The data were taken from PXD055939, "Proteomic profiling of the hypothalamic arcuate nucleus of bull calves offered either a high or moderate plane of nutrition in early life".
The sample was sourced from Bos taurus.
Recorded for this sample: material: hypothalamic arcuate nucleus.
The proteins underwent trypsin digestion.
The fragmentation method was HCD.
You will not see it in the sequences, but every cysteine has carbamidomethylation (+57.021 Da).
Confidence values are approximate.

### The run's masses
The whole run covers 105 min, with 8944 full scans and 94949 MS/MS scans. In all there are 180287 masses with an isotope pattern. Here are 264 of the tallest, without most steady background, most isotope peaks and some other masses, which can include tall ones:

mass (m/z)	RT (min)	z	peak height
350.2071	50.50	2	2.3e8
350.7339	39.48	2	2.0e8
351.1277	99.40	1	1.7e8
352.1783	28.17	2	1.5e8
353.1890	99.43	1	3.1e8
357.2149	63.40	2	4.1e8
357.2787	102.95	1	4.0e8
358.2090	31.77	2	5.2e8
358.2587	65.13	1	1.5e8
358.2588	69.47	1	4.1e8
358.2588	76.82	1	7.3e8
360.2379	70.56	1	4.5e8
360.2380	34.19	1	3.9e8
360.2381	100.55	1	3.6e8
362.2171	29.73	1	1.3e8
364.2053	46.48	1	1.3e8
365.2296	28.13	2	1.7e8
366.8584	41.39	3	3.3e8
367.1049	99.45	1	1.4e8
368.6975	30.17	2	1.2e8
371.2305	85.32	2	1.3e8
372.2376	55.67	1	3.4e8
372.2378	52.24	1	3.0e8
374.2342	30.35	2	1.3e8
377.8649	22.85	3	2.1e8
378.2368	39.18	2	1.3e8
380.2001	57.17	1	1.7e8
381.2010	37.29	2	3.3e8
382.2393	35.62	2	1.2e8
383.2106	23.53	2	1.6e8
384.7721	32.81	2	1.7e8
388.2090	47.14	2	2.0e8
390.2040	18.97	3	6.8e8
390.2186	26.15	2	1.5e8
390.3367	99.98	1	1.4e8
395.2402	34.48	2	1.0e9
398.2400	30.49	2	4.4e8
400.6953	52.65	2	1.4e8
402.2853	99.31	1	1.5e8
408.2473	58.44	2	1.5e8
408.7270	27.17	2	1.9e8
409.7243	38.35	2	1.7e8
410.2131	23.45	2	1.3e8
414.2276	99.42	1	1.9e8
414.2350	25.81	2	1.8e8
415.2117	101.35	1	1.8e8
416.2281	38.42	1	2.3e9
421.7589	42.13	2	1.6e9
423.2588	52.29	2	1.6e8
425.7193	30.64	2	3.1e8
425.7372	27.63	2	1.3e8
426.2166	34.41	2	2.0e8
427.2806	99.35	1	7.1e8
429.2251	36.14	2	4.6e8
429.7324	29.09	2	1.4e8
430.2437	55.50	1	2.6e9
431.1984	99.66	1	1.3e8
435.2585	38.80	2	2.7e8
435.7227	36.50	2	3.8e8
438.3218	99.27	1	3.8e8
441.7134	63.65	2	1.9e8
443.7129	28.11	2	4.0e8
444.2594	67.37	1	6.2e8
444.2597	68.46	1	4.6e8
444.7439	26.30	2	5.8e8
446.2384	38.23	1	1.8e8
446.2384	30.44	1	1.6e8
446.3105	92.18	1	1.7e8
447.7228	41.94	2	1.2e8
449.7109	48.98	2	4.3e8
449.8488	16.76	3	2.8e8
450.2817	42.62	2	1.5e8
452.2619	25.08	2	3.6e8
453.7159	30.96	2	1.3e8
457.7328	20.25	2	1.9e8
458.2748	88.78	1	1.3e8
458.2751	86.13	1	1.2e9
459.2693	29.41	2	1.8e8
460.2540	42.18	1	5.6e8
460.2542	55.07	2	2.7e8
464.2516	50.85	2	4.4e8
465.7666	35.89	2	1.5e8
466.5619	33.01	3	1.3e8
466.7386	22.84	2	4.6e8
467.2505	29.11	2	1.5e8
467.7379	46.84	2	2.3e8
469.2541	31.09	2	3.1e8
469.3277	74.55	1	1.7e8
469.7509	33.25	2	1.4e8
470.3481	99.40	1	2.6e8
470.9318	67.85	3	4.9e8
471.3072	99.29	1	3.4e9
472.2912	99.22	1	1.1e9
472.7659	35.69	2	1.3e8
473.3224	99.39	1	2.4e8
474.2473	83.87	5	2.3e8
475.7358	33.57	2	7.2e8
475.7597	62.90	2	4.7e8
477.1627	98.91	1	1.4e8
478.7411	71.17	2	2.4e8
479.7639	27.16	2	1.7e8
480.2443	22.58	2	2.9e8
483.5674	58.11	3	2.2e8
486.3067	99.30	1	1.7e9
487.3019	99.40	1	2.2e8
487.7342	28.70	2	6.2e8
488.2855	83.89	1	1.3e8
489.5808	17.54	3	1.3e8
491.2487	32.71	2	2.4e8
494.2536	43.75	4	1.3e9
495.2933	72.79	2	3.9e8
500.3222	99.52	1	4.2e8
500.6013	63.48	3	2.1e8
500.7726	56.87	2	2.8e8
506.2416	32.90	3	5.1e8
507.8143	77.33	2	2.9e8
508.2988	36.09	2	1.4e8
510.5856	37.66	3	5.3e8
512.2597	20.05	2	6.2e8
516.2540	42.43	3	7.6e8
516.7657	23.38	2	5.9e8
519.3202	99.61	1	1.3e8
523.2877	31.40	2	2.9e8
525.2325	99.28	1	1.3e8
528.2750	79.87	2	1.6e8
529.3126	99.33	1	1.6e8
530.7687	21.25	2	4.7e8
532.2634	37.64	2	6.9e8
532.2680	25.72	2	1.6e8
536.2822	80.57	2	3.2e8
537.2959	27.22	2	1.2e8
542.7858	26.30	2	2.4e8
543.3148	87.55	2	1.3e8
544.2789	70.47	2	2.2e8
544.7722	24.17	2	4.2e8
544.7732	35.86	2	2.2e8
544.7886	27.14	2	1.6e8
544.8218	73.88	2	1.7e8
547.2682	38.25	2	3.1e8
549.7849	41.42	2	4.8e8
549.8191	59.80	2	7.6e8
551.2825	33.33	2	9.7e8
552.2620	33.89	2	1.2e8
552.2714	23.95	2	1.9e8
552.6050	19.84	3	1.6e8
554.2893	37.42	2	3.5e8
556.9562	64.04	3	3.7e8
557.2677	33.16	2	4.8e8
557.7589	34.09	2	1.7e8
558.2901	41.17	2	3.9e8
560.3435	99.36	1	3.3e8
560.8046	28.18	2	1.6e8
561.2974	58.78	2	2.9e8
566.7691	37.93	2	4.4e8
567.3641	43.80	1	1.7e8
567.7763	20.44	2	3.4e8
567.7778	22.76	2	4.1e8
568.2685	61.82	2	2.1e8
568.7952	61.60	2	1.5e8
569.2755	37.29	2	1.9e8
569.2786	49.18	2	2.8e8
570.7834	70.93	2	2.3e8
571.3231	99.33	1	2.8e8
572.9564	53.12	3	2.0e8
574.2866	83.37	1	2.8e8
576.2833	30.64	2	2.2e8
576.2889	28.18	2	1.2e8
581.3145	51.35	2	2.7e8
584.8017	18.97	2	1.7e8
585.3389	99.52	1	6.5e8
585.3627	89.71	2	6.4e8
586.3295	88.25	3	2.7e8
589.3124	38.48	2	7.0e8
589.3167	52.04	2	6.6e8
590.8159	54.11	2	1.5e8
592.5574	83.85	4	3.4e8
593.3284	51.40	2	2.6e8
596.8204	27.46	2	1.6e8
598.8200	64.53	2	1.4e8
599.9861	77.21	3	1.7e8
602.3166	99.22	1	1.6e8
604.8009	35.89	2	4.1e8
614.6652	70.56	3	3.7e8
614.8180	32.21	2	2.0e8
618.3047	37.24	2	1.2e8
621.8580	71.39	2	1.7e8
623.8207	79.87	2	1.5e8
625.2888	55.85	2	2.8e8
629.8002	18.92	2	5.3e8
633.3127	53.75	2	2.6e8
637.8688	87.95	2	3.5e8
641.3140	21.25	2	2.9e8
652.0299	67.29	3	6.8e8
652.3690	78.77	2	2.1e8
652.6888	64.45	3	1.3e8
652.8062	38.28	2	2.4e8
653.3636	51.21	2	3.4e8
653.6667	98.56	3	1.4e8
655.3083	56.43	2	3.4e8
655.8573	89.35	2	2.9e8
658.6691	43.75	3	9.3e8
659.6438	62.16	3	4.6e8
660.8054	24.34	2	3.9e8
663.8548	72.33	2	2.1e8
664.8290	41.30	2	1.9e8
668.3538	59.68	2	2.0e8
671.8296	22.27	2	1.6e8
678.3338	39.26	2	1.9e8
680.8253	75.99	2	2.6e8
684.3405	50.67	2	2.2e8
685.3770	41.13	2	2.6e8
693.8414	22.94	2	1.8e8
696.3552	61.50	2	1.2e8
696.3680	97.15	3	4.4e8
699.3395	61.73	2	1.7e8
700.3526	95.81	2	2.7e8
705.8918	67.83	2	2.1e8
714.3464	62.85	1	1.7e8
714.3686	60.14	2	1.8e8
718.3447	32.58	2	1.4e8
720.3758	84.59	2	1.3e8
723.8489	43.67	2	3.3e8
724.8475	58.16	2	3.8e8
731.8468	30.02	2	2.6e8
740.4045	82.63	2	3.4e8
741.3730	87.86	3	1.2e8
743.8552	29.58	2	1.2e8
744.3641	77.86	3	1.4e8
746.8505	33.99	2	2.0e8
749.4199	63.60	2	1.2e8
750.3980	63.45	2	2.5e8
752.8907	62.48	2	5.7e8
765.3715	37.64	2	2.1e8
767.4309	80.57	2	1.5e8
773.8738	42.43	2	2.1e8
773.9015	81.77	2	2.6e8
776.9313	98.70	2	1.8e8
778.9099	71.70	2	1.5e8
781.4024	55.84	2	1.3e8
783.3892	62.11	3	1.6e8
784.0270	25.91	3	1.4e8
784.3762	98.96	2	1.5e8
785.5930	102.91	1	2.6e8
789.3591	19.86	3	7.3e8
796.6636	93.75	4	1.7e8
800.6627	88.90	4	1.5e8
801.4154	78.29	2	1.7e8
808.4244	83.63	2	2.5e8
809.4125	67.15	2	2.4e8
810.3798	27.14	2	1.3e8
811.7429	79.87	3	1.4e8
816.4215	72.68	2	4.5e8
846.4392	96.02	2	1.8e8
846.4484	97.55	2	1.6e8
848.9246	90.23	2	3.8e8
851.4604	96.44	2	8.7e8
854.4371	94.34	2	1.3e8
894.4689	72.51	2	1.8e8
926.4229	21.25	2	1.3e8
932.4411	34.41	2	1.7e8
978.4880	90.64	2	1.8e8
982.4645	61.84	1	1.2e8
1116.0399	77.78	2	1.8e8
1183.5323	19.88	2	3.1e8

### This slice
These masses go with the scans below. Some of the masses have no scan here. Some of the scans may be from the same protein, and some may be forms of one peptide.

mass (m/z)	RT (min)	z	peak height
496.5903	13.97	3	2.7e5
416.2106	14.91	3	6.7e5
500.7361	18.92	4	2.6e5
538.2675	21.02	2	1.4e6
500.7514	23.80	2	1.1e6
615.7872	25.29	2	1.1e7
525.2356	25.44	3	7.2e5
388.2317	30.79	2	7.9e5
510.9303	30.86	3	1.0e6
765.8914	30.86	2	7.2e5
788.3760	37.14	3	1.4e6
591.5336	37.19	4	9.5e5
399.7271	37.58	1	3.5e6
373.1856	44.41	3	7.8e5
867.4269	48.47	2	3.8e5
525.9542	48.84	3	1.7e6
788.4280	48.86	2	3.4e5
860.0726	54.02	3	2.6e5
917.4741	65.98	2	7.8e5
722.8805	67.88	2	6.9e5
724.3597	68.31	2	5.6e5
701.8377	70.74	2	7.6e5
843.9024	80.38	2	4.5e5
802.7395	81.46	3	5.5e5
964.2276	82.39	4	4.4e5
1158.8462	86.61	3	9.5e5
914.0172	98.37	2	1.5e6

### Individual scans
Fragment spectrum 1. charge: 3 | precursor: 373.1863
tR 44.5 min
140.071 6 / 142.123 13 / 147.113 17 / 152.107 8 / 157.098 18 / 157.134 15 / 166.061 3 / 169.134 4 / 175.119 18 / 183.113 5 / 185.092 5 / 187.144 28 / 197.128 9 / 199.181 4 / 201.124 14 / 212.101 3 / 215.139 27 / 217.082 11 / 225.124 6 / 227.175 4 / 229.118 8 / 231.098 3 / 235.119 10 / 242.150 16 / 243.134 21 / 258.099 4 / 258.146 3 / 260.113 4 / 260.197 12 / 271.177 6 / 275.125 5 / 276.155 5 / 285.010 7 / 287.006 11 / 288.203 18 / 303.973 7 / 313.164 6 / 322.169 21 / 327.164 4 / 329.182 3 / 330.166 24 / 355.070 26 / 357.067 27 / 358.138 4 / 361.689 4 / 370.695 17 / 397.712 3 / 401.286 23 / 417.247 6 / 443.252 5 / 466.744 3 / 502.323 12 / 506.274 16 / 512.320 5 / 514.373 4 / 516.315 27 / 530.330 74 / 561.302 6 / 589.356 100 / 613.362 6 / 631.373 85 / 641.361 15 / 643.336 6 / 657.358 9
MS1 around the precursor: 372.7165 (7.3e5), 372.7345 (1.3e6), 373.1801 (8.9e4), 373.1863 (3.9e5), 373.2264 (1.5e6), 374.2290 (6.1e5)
Candidate peptides: {"ETFPHSFPR": 0.90}
Protein: RAB11-binding protein RELCH (RELCH, A0A3Q1M766)
Ion assignments: [(175.119, "y(1)"), (231.098, "b(2)"), (313.164, "y(5)-H2O^2"), (322.169, "y(5)^2"), (361.689, "y(6)-H2O^2"), (370.695, "y(6)^2"), (506.274, "y(4)"), (643.336, "y(5)")]

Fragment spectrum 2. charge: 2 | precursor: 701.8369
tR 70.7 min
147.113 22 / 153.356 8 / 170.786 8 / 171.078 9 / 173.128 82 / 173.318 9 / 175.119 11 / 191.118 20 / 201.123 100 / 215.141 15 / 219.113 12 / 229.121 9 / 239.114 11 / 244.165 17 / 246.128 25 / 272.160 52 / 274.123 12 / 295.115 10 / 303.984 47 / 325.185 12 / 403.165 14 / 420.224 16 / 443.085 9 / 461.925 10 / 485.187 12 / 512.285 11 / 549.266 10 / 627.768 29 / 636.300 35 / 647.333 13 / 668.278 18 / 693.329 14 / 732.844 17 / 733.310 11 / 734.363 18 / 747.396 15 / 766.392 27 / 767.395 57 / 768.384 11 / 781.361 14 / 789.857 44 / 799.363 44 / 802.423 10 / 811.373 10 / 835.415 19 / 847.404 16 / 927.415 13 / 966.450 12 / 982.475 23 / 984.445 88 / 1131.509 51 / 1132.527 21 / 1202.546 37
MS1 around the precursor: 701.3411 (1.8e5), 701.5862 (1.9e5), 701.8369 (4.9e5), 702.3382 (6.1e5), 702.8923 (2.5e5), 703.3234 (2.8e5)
Candidate peptides: {"SLAFGQYSESWK": 0.99}
Protein: 17-alpha-hydroxyprogesterone aldolase (CYP1B1, F1MNG1)
Ion assignments: [(147.113, "y(1)"), (173.128, "a(2)"), (191.118, "internal AF-CO"), (201.123, "b(2)"), (219.113, "internal AF"), (244.165, "a(3)"), (272.160, "b(3)"), (420.224, "y(3)"), (549.266, "y(4)"), (636.300, "y(5)"), (693.329, "prec-NH3^2"), (799.363, "y(6)"), (927.415, "y(7)"), (984.445, "y(8)"), (1131.509, "y(9)"), (1202.546, "y(10)")]

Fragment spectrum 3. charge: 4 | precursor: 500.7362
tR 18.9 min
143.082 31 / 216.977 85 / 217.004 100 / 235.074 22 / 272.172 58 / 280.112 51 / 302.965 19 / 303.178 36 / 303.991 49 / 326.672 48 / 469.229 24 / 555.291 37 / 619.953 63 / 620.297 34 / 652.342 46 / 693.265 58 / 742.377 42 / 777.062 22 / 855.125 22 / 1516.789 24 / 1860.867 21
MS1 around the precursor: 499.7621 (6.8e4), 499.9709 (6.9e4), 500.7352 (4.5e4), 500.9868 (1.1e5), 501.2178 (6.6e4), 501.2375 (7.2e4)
Candidate peptides: {"AAGDDSPHRQPSEPPGEPR": 0.90}
Protein: Myelin expression factor 2 (MYEF2, A0A3Q1LY89)
Ion assignments: [(143.082, "b(2)"), (272.172, "y(2)"), (326.672, "y(6)^2"), (555.291, "y(5)"), (619.953, "y(17)^3"), (652.342, "y(6)"), (742.377, "y(13)^2")]

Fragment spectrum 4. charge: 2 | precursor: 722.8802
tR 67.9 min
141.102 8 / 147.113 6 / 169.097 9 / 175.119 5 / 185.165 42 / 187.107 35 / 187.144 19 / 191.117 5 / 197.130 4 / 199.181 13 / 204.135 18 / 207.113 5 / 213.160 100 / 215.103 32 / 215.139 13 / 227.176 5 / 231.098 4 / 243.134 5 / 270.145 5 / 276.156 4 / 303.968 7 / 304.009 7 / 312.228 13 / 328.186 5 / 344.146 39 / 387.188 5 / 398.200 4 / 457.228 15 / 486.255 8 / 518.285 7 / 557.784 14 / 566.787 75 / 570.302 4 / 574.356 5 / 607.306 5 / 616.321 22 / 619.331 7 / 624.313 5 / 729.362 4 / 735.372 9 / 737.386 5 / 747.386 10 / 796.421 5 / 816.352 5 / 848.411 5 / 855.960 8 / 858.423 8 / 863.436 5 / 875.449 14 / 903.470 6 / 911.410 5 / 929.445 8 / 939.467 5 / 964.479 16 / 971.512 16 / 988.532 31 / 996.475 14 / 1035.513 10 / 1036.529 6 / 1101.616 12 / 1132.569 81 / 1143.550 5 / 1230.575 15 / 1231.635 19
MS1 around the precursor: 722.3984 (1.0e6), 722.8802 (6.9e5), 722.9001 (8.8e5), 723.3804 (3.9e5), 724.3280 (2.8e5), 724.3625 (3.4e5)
Candidate peptides: {"DVEILQQTIEEK": 0.99}
Protein: Golgin B1 (GOLGB1, A0AAA9SMB5)
Ion assignments: [(147.113, "y(1)"), (187.107, "a(2)"), (215.103, "b(2)"), (276.156, "y(2)"), (344.146, "b(3)"), (387.188, "y(3)-H2O"), (457.228, "b(4)"), (486.255, "y(8)-NH3^2"), (518.285, "y(4)"), (619.331, "y(5)"), (747.386, "y(6)"), (858.423, "y(7)-NH3"), (875.449, "y(7)"), (971.512, "y(8)-NH3"), (988.532, "y(8)"), (1101.616, "y(9)")]
Likely also present: TLSFGSDLNYATR, 2+, precursor 722.86. Ions: y(1) 175.119, b(2) 215.139, y(5) 624.313, y(9) 996.475, y(10) 1143.550, y(11) 1230.575

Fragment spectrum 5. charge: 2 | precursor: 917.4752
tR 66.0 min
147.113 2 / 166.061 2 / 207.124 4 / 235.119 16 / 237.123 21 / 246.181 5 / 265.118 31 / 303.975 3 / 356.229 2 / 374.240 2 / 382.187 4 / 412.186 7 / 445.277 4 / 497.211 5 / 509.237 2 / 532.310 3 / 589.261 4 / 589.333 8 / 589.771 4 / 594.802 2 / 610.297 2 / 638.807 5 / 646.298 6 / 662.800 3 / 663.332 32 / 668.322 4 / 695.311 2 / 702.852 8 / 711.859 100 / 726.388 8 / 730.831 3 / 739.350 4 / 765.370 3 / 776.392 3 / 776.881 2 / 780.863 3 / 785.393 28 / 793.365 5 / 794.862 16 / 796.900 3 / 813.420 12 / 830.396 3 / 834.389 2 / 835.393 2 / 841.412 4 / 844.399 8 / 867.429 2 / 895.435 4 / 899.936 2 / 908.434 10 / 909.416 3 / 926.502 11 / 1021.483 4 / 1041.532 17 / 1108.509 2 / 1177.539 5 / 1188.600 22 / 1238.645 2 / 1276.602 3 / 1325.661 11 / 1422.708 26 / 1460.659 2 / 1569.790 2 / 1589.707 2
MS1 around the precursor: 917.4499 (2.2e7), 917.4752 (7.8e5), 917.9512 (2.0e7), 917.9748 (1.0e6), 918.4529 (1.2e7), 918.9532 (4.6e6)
Candidate peptides: {"AGLPGEAAAAALGGPGETPAR": 0.60}
Protein: RAB11-binding protein RELCH (RELCH, A0A3Q1M766), if the peptide is right
Ion assignments: [(796.900, "y(18)^2"), (841.412, "y(9)"), (1238.645, "y(14)")]

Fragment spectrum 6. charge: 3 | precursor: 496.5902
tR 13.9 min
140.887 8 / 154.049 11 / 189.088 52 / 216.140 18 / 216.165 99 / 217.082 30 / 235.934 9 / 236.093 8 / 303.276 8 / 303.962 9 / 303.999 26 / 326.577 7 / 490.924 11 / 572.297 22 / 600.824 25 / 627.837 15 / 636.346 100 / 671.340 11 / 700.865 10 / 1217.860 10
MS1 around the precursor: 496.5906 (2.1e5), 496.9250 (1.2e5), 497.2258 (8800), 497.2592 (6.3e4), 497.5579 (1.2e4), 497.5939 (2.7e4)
Candidate peptides: {"SEAVRQEEQQRK": 0.90}
Protein: Ribosome binding protein 1 (RRBP1, F1MDC1)
Ion assignments: [(189.088, "a(2)"), (216.140, "y(3)^2"), (217.082, "b(2)"), (600.824, "y(9)^2"), (627.837, "y(10)-NH3^2"), (636.346, "y(10)^2"), (671.340, "b(6)"), (700.865, "y(11)^2")]

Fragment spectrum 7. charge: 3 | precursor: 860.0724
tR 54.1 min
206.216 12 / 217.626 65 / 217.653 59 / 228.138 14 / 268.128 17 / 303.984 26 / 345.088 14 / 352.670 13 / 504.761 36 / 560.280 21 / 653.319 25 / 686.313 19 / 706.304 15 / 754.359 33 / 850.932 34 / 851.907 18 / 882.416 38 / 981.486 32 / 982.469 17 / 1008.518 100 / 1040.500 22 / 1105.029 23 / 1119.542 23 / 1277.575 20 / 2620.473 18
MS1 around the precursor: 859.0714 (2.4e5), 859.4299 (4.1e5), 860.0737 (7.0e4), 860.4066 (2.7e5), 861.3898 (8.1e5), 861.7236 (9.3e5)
Candidate peptides: {"NEHFASPVVCDSVQPSLDQSPHK": 0.60}
Protein: RAB11-binding protein RELCH (RELCH, A0A3Q1M766), if the peptide is right
Ion assignments: [(504.761, "y(9)^2"), (560.280, "y(10)-NH3^2"), (653.319, "y(12)-NH3^2"), (882.416, "b(8)"), (981.486, "b(9)"), (1008.518, "y(9)"), (1119.542, "y(10)-NH3")]

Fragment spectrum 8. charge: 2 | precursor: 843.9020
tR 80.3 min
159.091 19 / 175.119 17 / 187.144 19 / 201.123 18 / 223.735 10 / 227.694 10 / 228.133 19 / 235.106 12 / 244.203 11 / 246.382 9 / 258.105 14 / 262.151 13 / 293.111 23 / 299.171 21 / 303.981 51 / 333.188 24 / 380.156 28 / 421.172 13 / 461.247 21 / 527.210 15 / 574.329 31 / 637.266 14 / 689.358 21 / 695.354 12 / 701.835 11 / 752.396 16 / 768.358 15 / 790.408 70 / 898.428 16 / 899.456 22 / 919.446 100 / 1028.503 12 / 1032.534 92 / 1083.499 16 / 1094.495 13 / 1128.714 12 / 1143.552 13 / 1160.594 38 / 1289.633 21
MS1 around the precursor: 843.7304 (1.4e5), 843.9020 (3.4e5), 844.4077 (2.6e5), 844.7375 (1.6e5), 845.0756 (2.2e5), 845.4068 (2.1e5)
Candidate peptides: {"FSYEQLETDLQASR": 0.99}
Protein: Golgin B1 (GOLGB1, A0AAA9SMB5)
Ion assignments: [(175.119, "y(1)"), (235.106, "b(2)"), (262.151, "y(2)"), (293.111, "internal YE"), (333.188, "y(3)"), (380.156, "b(3)-H2O"), (421.172, "internal YEQ"), (461.247, "y(4)"), (527.210, "b(4)"), (574.329, "y(5)"), (637.266, "b(5)-H2O"), (689.358, "y(6)"), (768.358, "b(6)"), (790.408, "y(7)"), (919.446, "y(8)"), (1032.534, "y(9)"), (1143.552, "y(10)-NH3"), (1160.594, "y(10)"), (1289.633, "y(11)")]

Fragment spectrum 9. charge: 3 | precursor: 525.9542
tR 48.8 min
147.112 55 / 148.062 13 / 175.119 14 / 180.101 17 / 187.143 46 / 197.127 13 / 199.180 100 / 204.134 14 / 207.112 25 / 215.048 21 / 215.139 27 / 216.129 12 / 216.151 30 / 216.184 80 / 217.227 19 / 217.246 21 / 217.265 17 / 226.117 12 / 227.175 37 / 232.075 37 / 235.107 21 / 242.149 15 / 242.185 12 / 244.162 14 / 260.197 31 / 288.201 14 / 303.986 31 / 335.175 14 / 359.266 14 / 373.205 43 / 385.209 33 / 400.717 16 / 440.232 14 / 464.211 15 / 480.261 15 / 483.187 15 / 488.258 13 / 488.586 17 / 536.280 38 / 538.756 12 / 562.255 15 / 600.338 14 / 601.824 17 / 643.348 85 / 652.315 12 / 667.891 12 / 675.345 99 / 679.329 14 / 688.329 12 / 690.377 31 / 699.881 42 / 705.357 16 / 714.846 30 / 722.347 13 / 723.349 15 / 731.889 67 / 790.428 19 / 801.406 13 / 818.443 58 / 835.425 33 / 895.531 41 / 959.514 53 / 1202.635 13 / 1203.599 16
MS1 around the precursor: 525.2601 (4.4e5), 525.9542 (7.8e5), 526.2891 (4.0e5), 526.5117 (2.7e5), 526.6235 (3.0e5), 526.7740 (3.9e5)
Candidate peptides: {"ILM(+15.99)DKPEM(+15.99)NIVLK": 0.99}
Protein: Aminopeptidase (NPEPPS, E1BP91)
Ion assignments: [(147.112, "y(1)"), (199.180, "a(2)"), (227.175, "b(2)"), (242.185, "y(2)-H2O"), (260.197, "y(2)"), (359.266, "y(3)"), (480.261, "y(8)^2"), (488.258, "y(12)^3"), (601.824, "y(10)^2"), (643.348, "y(11)-CH4SO^2"), (675.345, "y(11)^2"), (699.881, "y(12)-CH4SO^2"), (731.889, "y(12)^2"), (959.514, "y(8)"), (1202.635, "y(10)")]

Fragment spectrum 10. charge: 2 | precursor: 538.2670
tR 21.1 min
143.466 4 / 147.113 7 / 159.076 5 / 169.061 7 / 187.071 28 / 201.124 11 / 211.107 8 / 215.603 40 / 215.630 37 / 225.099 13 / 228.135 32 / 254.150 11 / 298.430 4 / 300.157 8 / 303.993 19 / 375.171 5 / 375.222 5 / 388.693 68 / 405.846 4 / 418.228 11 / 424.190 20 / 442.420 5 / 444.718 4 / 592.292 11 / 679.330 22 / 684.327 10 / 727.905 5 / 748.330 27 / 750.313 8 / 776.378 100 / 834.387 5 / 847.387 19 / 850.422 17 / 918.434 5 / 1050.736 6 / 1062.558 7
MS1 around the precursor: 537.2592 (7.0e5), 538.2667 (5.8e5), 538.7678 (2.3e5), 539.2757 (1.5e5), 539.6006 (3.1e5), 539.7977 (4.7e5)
Candidate peptides: {"EGIPSSSPSSK": 0.99}
Protein: RAB11-binding protein RELCH (RELCH, A0A3Q1M766)
Ion assignments: [(147.113, "y(1)"), (159.076, "a(2)"), (169.061, "b(2)-H2O"), (187.071, "b(2)"), (300.157, "b(3)"), (388.693, "y(8)^2"), (418.228, "y(4)"), (592.292, "y(6)"), (679.330, "y(7)"), (776.378, "y(8)")]

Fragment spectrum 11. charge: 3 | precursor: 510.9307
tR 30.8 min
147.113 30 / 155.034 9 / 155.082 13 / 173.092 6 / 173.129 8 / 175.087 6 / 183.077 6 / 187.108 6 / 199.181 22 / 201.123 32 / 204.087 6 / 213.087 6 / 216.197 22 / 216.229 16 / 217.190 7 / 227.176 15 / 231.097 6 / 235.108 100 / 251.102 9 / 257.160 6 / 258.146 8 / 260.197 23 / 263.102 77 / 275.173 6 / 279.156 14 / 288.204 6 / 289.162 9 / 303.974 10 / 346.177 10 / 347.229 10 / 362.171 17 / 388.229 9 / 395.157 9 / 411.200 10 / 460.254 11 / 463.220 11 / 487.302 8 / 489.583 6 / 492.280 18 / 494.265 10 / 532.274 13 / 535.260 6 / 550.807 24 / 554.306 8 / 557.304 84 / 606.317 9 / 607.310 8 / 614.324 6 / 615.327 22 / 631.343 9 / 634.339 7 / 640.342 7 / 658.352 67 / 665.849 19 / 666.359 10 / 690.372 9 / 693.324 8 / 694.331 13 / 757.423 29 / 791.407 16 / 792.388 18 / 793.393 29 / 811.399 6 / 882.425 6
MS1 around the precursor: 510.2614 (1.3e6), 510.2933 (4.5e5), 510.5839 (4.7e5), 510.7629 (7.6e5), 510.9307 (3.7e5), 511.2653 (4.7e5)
Candidate peptides: {"EATELREAVEQQK": 0.99}
Protein: Ribosome binding protein 1 (RRBP1, F1MDC1)
Ion assignments: [(147.113, "y(1)"), (173.092, "a(2)"), (183.077, "b(2)-H2O"), (257.160, "y(2)-H2O"), (258.146, "y(2)-NH3"), (275.173, "y(2)"), (494.265, "y(8)^2"), (532.274, "y(4)"), (550.807, "y(9)^2"), (606.317, "y(10)-H2O^2"), (615.327, "y(10)^2"), (631.343, "y(5)"), (665.849, "y(11)^2"), (811.399, "b(7)-H2O"), (882.425, "b(8)-H2O")]

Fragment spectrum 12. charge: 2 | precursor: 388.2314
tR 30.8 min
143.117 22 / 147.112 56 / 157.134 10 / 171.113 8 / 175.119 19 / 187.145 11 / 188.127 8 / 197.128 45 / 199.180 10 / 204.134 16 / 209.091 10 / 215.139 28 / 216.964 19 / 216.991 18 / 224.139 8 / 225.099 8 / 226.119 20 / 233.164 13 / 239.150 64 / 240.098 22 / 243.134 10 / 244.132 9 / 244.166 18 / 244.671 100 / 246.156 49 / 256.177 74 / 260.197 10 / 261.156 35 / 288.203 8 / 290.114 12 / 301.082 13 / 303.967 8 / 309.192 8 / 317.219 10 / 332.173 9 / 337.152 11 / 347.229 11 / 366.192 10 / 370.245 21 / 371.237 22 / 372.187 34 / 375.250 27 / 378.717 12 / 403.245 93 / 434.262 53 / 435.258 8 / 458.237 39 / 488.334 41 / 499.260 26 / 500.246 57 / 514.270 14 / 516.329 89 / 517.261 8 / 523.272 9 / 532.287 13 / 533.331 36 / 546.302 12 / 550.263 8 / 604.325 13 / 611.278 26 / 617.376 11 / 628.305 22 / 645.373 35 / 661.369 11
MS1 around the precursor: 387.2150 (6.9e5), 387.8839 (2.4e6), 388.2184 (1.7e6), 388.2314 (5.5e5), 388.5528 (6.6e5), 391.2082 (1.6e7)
Candidate peptides: {"EIVSSIK": 0.90}
Protein: Golgin B1 (GOLGB1, A0AAA9SMB5)
Ion assignments: [(147.112, "y(1)"), (215.139, "a(2)"), (243.134, "b(2)"), (260.197, "y(2)"), (347.229, "y(3)"), (434.262, "y(4)"), (533.331, "y(5)")]

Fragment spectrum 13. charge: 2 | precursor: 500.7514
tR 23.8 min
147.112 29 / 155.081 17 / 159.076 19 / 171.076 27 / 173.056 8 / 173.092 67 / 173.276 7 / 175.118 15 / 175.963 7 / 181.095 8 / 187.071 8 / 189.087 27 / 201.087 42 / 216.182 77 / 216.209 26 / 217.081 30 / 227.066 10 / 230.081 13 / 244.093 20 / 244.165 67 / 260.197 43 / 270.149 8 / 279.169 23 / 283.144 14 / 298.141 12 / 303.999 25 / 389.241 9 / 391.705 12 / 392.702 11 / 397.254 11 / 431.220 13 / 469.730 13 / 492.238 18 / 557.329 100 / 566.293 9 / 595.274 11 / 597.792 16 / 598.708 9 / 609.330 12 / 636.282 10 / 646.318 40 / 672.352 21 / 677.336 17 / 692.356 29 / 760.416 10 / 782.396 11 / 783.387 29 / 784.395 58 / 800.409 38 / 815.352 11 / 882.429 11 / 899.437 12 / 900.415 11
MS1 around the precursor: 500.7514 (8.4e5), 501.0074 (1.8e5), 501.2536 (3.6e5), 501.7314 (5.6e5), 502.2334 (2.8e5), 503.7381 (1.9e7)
Candidate peptides: {"AEQDPAELK": 0.99}
Protein: Ribosome binding protein 1 (RRBP1, F1MDC1)
Ion assignments: [(147.112, "y(1)"), (173.092, "a(2)"), (201.087, "b(2)"), (260.197, "y(2)"), (279.169, "y(5)^2"), (298.141, "internal PAE"), (389.241, "y(3)"), (391.705, "y(7)-H2O^2"), (492.238, "prec-NH3^2"), (557.329, "y(5)"), (672.352, "y(6)"), (782.396, "y(7)-H2O"), (783.387, "y(7)-NH3"), (800.409, "y(7)")]

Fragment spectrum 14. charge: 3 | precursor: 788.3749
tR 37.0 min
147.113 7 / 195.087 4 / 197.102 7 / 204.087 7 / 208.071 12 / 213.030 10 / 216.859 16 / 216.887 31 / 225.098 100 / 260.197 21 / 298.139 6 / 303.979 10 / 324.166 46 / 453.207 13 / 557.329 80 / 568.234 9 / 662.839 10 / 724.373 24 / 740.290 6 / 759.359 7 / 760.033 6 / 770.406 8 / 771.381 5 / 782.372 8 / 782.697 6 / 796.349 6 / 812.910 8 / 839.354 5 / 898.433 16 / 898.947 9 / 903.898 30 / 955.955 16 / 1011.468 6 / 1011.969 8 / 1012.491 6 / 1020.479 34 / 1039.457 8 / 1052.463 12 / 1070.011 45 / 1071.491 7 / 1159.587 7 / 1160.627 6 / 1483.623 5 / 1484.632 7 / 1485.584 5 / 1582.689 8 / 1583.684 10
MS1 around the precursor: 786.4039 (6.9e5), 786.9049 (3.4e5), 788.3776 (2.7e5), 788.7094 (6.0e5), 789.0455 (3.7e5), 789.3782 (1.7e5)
Relative to scan 13, the neutral mass is about 1362.61 Da heavier. Recurring here: that scan's y(1), y(2) and y(5).
Candidate peptides: {"SHVEDGDVAEAPRAEQDPAELK": 0.90}
Protein: Ribosome binding protein 1 (RRBP1, F1MDC1)
Ion assignments: [(147.113, "y(1)"), (197.102, "a(2)"), (225.098, "b(2)"), (260.197, "y(2)"), (298.139, "internal EAP"), (324.166, "b(3)"), (453.207, "b(4)"), (557.329, "y(5)"), (568.234, "b(5)"), (662.839, "y(12)^2"), (740.290, "b(7)"), (759.359, "y(21)^3"), (782.372, "prec-H2O^3"), (782.697, "prec-NH3^3"), (839.354, "b(8)"), (903.898, "b(17)^2"), (955.955, "y(18)^2"), (1011.468, "y(19)-H2O^2"), (1011.969, "y(19)-NH3^2"), (1020.479, "y(19)^2"), (1052.463, "b(20)^2"), (1070.011, "y(20)^2")]

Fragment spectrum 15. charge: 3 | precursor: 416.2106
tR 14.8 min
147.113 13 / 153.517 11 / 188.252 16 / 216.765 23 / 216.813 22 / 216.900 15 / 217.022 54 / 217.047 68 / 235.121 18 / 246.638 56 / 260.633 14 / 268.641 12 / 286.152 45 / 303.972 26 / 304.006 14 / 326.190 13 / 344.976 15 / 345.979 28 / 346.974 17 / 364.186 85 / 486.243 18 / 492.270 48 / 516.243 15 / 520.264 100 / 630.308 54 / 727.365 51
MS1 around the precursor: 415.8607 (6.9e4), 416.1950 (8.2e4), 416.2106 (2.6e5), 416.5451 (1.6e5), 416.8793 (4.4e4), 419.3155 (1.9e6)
Candidate peptides: {"REPHPPEQEK": 0.99}
Protein: Myelin expression factor 2 (MYEF2, A0A3Q1LY89)
Ion assignments: [(147.113, "y(1)"), (235.121, "internal PH"), (260.633, "b(4)^2"), (286.152, "b(2)"), (364.186, "y(6)^2"), (486.243, "b(8)^2"), (492.270, "a(4)"), (520.264, "b(4)"), (630.308, "y(5)"), (727.365, "y(6)")]

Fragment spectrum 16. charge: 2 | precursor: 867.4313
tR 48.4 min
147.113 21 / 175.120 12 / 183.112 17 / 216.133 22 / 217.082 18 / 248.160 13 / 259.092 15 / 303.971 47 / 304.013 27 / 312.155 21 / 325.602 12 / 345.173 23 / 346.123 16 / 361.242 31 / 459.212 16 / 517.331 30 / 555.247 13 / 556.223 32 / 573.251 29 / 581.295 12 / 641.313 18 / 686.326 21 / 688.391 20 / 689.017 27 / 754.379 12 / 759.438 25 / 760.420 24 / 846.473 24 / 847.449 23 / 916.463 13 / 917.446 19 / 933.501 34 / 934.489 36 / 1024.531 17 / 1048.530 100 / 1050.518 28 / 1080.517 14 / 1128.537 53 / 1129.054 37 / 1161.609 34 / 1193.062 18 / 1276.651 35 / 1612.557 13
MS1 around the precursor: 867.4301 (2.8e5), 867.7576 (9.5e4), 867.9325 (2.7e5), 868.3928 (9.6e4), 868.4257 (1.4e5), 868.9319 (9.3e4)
Candidate peptides: {"LSEENIDSSAGNGVLTK": 0.99}
Protein: RAB11-binding protein RELCH (RELCH, A0A3Q1M766)
Ion assignments: [(147.113, "y(1)"), (183.112, "b(2)-H2O"), (217.082, "internal SE"), (248.160, "y(2)"), (259.092, "internal EE"), (312.155, "b(3)-H2O"), (346.123, "internal SEE"), (361.242, "y(3)"), (459.212, "b(4)"), (517.331, "y(5)"), (555.247, "b(5)-H2O"), (556.223, "b(5)-NH3"), (573.251, "b(5)"), (686.326, "b(6)"), (688.391, "y(7)"), (759.438, "y(8)"), (846.473, "y(9)"), (916.463, "y(10)-NH3"), (933.501, "y(10)"), (1048.530, "y(11)"), (1161.609, "y(12)")]

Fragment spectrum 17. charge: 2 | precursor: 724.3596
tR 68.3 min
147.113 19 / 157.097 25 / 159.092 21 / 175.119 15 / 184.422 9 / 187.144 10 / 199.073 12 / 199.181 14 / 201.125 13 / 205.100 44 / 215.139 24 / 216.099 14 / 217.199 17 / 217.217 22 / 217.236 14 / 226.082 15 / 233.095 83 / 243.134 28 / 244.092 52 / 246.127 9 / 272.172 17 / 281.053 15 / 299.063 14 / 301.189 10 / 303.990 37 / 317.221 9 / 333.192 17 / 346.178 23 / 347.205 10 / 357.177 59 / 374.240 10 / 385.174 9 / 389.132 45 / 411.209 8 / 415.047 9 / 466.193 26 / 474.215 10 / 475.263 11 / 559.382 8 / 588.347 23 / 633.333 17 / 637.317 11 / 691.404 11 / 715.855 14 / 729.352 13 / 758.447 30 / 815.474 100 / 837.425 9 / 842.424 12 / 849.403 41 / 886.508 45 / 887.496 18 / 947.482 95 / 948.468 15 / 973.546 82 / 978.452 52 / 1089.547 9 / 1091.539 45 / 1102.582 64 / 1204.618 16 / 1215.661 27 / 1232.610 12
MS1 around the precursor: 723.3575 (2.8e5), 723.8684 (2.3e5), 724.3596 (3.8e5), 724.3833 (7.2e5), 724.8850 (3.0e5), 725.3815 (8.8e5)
Candidate peptides: {"NELLESEMQNLK": 0.99}
Protein: Golgin B1 (GOLGB1, A0AAA9SMB5)
Ion assignments: [(147.113, "y(1)"), (216.099, "a(2)"), (226.082, "b(2)-H2O"), (244.092, "b(2)"), (357.177, "b(3)"), (374.240, "y(3)"), (633.333, "y(5)"), (715.855, "prec-NH3^2"), (849.403, "y(7)"), (978.452, "y(8)"), (1091.539, "y(9)"), (1204.618, "y(10)")]
Likely also present: TMLESAGGLIQTAR, 2+, precursor 724.38. Ions: y(1) 175.119, b(2) 233.095, b(3) 346.178, y(3) 347.205, y(4) 475.263, y(5) 588.347, y(7) 758.447, y(8) 815.474, y(9) 886.508, y(11) 1102.582, y(12) 1215.661

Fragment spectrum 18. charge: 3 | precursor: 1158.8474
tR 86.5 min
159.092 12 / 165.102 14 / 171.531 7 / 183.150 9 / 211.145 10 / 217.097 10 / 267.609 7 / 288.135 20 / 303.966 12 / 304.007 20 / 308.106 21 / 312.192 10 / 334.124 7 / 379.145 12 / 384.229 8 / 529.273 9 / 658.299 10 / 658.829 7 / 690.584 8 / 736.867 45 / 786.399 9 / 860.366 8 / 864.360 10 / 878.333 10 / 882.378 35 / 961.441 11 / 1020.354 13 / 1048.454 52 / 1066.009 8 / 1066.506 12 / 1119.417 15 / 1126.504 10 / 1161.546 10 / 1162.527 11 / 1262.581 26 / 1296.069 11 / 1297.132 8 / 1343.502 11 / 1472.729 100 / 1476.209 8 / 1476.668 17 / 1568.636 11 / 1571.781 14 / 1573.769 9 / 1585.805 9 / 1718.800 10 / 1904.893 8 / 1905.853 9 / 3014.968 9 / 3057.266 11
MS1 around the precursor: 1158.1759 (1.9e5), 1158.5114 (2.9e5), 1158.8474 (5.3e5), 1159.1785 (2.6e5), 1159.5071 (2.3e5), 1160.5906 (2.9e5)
Candidate peptides: {"FCASGPYVGEDCPQWM(+15.99)VPITISTSEDSSHAK as its M+2 isotope": 0.85}
Protein: Aminopeptidase (NPEPPS, E1BP91)
Ion assignments: [(159.092, "immonium W"), (183.150, "internal PI-CO"), (211.145, "internal PI"), (308.106, "b(2)"), (312.192, "internal PIT"), (334.124, "internal WM(+15.99)"), (379.145, "b(3)"), (529.273, "y(5)"), (658.299, "internal PQWM(+15.99)V"), (736.867, "y(14)^2"), (786.399, "y(15)^2"), (860.366, "y(8)"), (864.360, "b(8)-H2O"), (882.378, "b(8)"), (961.441, "y(9)"), (1048.454, "y(10)"), (1161.546, "y(11)"), (1262.581, "y(12)"), (1296.069, "y(23)^2"), (1343.502, "b(12)"), (1472.729, "y(14)"), (1568.636, "b(14)"), (1571.781, "y(15)"), (1718.800, "y(16)"), (1904.893, "y(17)")]

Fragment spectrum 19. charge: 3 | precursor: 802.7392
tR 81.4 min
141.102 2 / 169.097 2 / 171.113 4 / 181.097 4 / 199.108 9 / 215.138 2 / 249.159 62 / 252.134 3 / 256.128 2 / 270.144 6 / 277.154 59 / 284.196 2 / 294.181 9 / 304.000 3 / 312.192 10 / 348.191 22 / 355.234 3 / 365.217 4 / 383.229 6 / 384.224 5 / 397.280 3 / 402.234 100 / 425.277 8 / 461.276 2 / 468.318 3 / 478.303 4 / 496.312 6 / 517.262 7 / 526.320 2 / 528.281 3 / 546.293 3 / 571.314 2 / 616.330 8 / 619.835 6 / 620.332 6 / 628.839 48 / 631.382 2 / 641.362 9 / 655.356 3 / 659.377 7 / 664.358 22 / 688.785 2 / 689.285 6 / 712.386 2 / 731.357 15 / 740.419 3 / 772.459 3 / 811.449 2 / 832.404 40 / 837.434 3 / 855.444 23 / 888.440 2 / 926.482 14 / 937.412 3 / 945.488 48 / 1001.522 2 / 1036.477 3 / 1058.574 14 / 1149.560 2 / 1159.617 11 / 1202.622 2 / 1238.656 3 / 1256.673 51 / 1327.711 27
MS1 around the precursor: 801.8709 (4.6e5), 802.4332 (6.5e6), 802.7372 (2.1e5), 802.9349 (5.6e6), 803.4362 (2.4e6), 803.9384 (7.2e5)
Candidate peptides: {"NEQAAHSAQVIQQLEDQLQQK": 0.90}
Protein: Golgin B1 (GOLGB1, A0AAA9SMB5)
Ion assignments: [(888.440, "y(7)"), (937.412, "b(9)"), (1001.522, "y(8)"), (1036.477, "b(10)"), (1149.560, "b(11)")]

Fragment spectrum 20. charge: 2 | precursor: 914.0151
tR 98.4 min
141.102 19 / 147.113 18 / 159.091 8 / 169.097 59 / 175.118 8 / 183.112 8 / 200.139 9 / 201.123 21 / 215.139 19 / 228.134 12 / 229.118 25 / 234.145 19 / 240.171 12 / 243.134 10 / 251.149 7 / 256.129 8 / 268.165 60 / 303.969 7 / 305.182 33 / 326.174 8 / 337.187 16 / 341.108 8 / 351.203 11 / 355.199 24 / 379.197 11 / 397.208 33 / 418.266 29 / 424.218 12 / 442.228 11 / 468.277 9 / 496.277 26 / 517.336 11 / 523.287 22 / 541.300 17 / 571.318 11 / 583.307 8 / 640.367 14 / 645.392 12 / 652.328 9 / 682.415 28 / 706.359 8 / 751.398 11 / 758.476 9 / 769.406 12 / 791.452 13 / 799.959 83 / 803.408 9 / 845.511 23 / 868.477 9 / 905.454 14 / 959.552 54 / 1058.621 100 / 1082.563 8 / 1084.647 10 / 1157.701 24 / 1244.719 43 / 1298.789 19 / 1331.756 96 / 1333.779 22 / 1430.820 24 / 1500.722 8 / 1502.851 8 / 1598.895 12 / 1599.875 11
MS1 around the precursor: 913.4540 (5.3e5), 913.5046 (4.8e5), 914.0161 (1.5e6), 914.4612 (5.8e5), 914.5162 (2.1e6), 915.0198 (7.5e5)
Candidate peptides: {"VEPAVSSVVNSIQVLASK": 0.99}
Protein: Ribosome binding protein 1 (RRBP1, F1MDC1)
Ion assignments: [(141.102, "internal PA-CO"), (147.113, "y(1)"), (169.097, "internal PA"), (200.139, "internal QV-CO"), (201.123, "a(2)"), (228.134, "internal QV"), (229.118, "b(2)"), (234.145, "y(2)"), (268.165, "internal PAV"), (305.182, "y(3)"), (326.174, "b(3)"), (355.199, "internal PAVS"), (379.197, "b(4)-H2O"), (397.208, "b(4)"), (418.266, "y(4)"), (442.228, "internal PAVSS"), (496.277, "b(5)"), (517.336, "y(5)"), (541.300, "internal PAVSSV"), (583.307, "b(6)"), (645.392, "y(6)"), (652.328, "b(7)-H2O"), (751.398, "b(8)-H2O"), (758.476, "y(7)"), (769.406, "b(8)"), (791.452, "y(16)-NH3^2"), (799.959, "y(16)^2"), (845.511, "y(8)"), (868.477, "b(9)"), (959.552, "y(9)"), (1058.621, "y(10)"), (1244.719, "y(12)"), (1331.756, "y(13)"), (1430.820, "y(14)")]

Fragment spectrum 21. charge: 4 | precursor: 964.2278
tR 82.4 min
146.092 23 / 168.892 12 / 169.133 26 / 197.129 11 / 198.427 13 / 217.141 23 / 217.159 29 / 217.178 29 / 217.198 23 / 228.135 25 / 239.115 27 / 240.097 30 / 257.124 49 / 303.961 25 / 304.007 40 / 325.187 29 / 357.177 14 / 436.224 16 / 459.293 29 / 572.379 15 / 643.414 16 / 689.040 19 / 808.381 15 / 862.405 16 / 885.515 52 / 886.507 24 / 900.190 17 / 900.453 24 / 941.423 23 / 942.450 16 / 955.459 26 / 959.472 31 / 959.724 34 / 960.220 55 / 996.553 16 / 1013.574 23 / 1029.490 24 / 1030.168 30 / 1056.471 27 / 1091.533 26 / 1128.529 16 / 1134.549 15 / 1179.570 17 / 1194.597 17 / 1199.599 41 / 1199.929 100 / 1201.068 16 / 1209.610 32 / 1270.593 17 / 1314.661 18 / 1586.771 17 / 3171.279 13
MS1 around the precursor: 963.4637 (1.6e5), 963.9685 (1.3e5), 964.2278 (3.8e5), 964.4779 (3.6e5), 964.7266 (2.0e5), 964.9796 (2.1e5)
Candidate peptides: {"QQPVQSVSESDLHPDWPSHLGDTDALQGNAAIAQIK as its M+1 isotope": 0.90}
Protein: Golgin B1 (GOLGB1, A0AAA9SMB5)
Ion assignments: [(239.115, "b(2)-H2O"), (240.097, "b(2)-NH3"), (257.124, "b(2)"), (325.187, "internal QPV"), (436.224, "b(4)-NH3"), (459.293, "y(4)"), (572.379, "y(5)"), (643.414, "y(6)"), (885.515, "y(9)"), (959.472, "prec-H2O^4"), (959.724, "prec-NH3^4"), (996.553, "y(10)-NH3"), (1013.574, "y(10)"), (1029.490, "y(29)^3"), (1091.533, "y(31)^3"), (1134.549, "b(20)^2"), (1199.599, "y(34)^3"), (1199.929, "y(34)^3 isotope"), (1209.610, "y(23)^2")]

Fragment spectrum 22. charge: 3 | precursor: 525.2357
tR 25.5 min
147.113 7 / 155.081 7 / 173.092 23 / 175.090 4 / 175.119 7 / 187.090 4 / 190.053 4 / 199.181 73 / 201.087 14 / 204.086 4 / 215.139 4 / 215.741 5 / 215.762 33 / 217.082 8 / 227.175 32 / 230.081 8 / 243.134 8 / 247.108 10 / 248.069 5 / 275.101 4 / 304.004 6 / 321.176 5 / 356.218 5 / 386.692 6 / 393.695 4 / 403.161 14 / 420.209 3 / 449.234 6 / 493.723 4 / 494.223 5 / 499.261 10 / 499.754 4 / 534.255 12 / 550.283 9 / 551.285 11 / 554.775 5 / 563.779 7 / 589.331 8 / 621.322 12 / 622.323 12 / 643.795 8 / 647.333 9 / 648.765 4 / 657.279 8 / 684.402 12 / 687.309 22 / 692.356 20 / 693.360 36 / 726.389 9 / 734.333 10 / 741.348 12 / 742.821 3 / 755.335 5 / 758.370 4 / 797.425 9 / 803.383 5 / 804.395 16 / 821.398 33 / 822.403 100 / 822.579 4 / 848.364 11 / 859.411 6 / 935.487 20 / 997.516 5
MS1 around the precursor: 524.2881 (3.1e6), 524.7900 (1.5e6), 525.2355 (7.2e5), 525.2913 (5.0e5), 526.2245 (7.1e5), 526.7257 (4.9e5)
Candidate peptides: {"AESCEAEAHAETLR": 0.99}
Protein: Golgin B1 (GOLGB1, A0AAA9SMB5)
Ion assignments: [(173.092, "a(2)"), (175.119, "y(1)"), (201.087, "b(2)"), (499.261, "y(9)^2"), (554.775, "y(10)-H2O^2"), (563.779, "y(10)^2"), (589.331, "y(5)"), (643.795, "y(11)^2"), (687.309, "y(12)^2"), (726.389, "y(6)"), (742.821, "y(13)-H2O^2"), (797.425, "y(7)"), (997.516, "y(9)")]
Likely also present: LLEAATQSSK, 2+, precursor 524.29. Ions: y(1) 147.113, b(2) 227.175, y(3) 321.176, b(3) 356.218, y(4) 449.234, y(5) 550.283, y(6) 621.322, y(7) 692.356, y(8) 821.398

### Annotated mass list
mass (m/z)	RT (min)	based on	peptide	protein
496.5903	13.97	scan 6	SEAVRQEEQQRK	RRBP1
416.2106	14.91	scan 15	REPHPPEQEK	MYEF2
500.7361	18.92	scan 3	AAGDDSPHRQPSEPPGEPR	MYEF2
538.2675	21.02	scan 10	EGIPSSSPSSK	RELCH
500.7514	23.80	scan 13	AEQDPAELK	RRBP1
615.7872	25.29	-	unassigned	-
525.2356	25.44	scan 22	AESCEAEAHAETLR	GOLGB1
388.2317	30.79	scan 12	EIVSSIK	GOLGB1
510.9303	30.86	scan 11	EATELREAVEQQK	RRBP1
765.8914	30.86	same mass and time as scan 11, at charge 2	EATELREAVEQQK	RRBP1
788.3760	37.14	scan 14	SHVEDGDVAEAPRAEQDPAELK	RRBP1
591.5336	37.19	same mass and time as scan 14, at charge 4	SHVEDGDVAEAPRAEQDPAELK	RRBP1
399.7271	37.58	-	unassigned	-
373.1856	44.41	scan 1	ETFPHSFPR	RELCH
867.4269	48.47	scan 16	LSEENIDSSAGNGVLTK	RELCH
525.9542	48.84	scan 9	ILM(+15.99)DKPEM(+15.99)NIVLK	NPEPPS
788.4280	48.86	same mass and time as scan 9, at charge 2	ILM(+15.99)DKPEM(+15.99)NIVLK	NPEPPS
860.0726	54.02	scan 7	NEHFASPVVCDSVQPSLDQSPHK (uncertain)	RELCH, if the peptide is right
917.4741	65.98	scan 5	AGLPGEAAAAALGGPGETPAR (uncertain)	RELCH, if the peptide is right
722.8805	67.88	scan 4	DVEILQQTIEEK	GOLGB1
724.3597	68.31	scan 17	NELLESEMQNLK	GOLGB1
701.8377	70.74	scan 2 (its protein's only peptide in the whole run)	SLAFGQYSESWK	CYP1B1 (rests on one peptide)
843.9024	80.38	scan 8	FSYEQLETDLQASR	GOLGB1
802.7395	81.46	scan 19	NEQAAHSAQVIQQLEDQLQQK	GOLGB1
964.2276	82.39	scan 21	QQPVQSVSESDLHPDWPSHLGDTDALQGNAAIAQIK as its M+1 isotope	GOLGB1
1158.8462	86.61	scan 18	FCASGPYVGEDCPQWM(+15.99)VPITISTSEDSSHAK as its M+2 isotope	NPEPPS
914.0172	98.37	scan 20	VEPAVSSVVNSIQVLASK	RRBP1

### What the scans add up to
- Scans 1, 10 and 16: 3 peptides of RAB11-binding protein RELCH (RELCH, A0A3Q1M766). These scans cover residues 447-455, 459-469 and 884-900 of its 1212 residues. Scans 5 and 7 may belong here too.
- Scans 3 and 15: 2 peptides of Myelin expression factor 2 (MYEF2, A0A3Q1LY89). These scans cover residues 12-40 of its 600 residues.
- Scans 4, 8, 12, 17, 19, 21 and 22: 7 peptides of Golgin B1 (GOLGB1, A0AAA9SMB5). These scans cover residues 417-437, 898-909, 964-970, 1283-1318, 1368-1381, 1961-1972 and 2364-2377 of its 3273 residues.
- Scans 6, 11, 13, 14 and 20: 5 peptides of Ribosome binding protein 1 (RRBP1, F1MDC1). These scans cover residues 149-166, 994-1005, 1151-1163 and 1412-1433 of its 1551 residues.
- Scans 9 and 18: 2 peptides of Aminopeptidase (NPEPPS, E1BP91). These scans cover residues 528-558 and 561-573 of its 921 residues.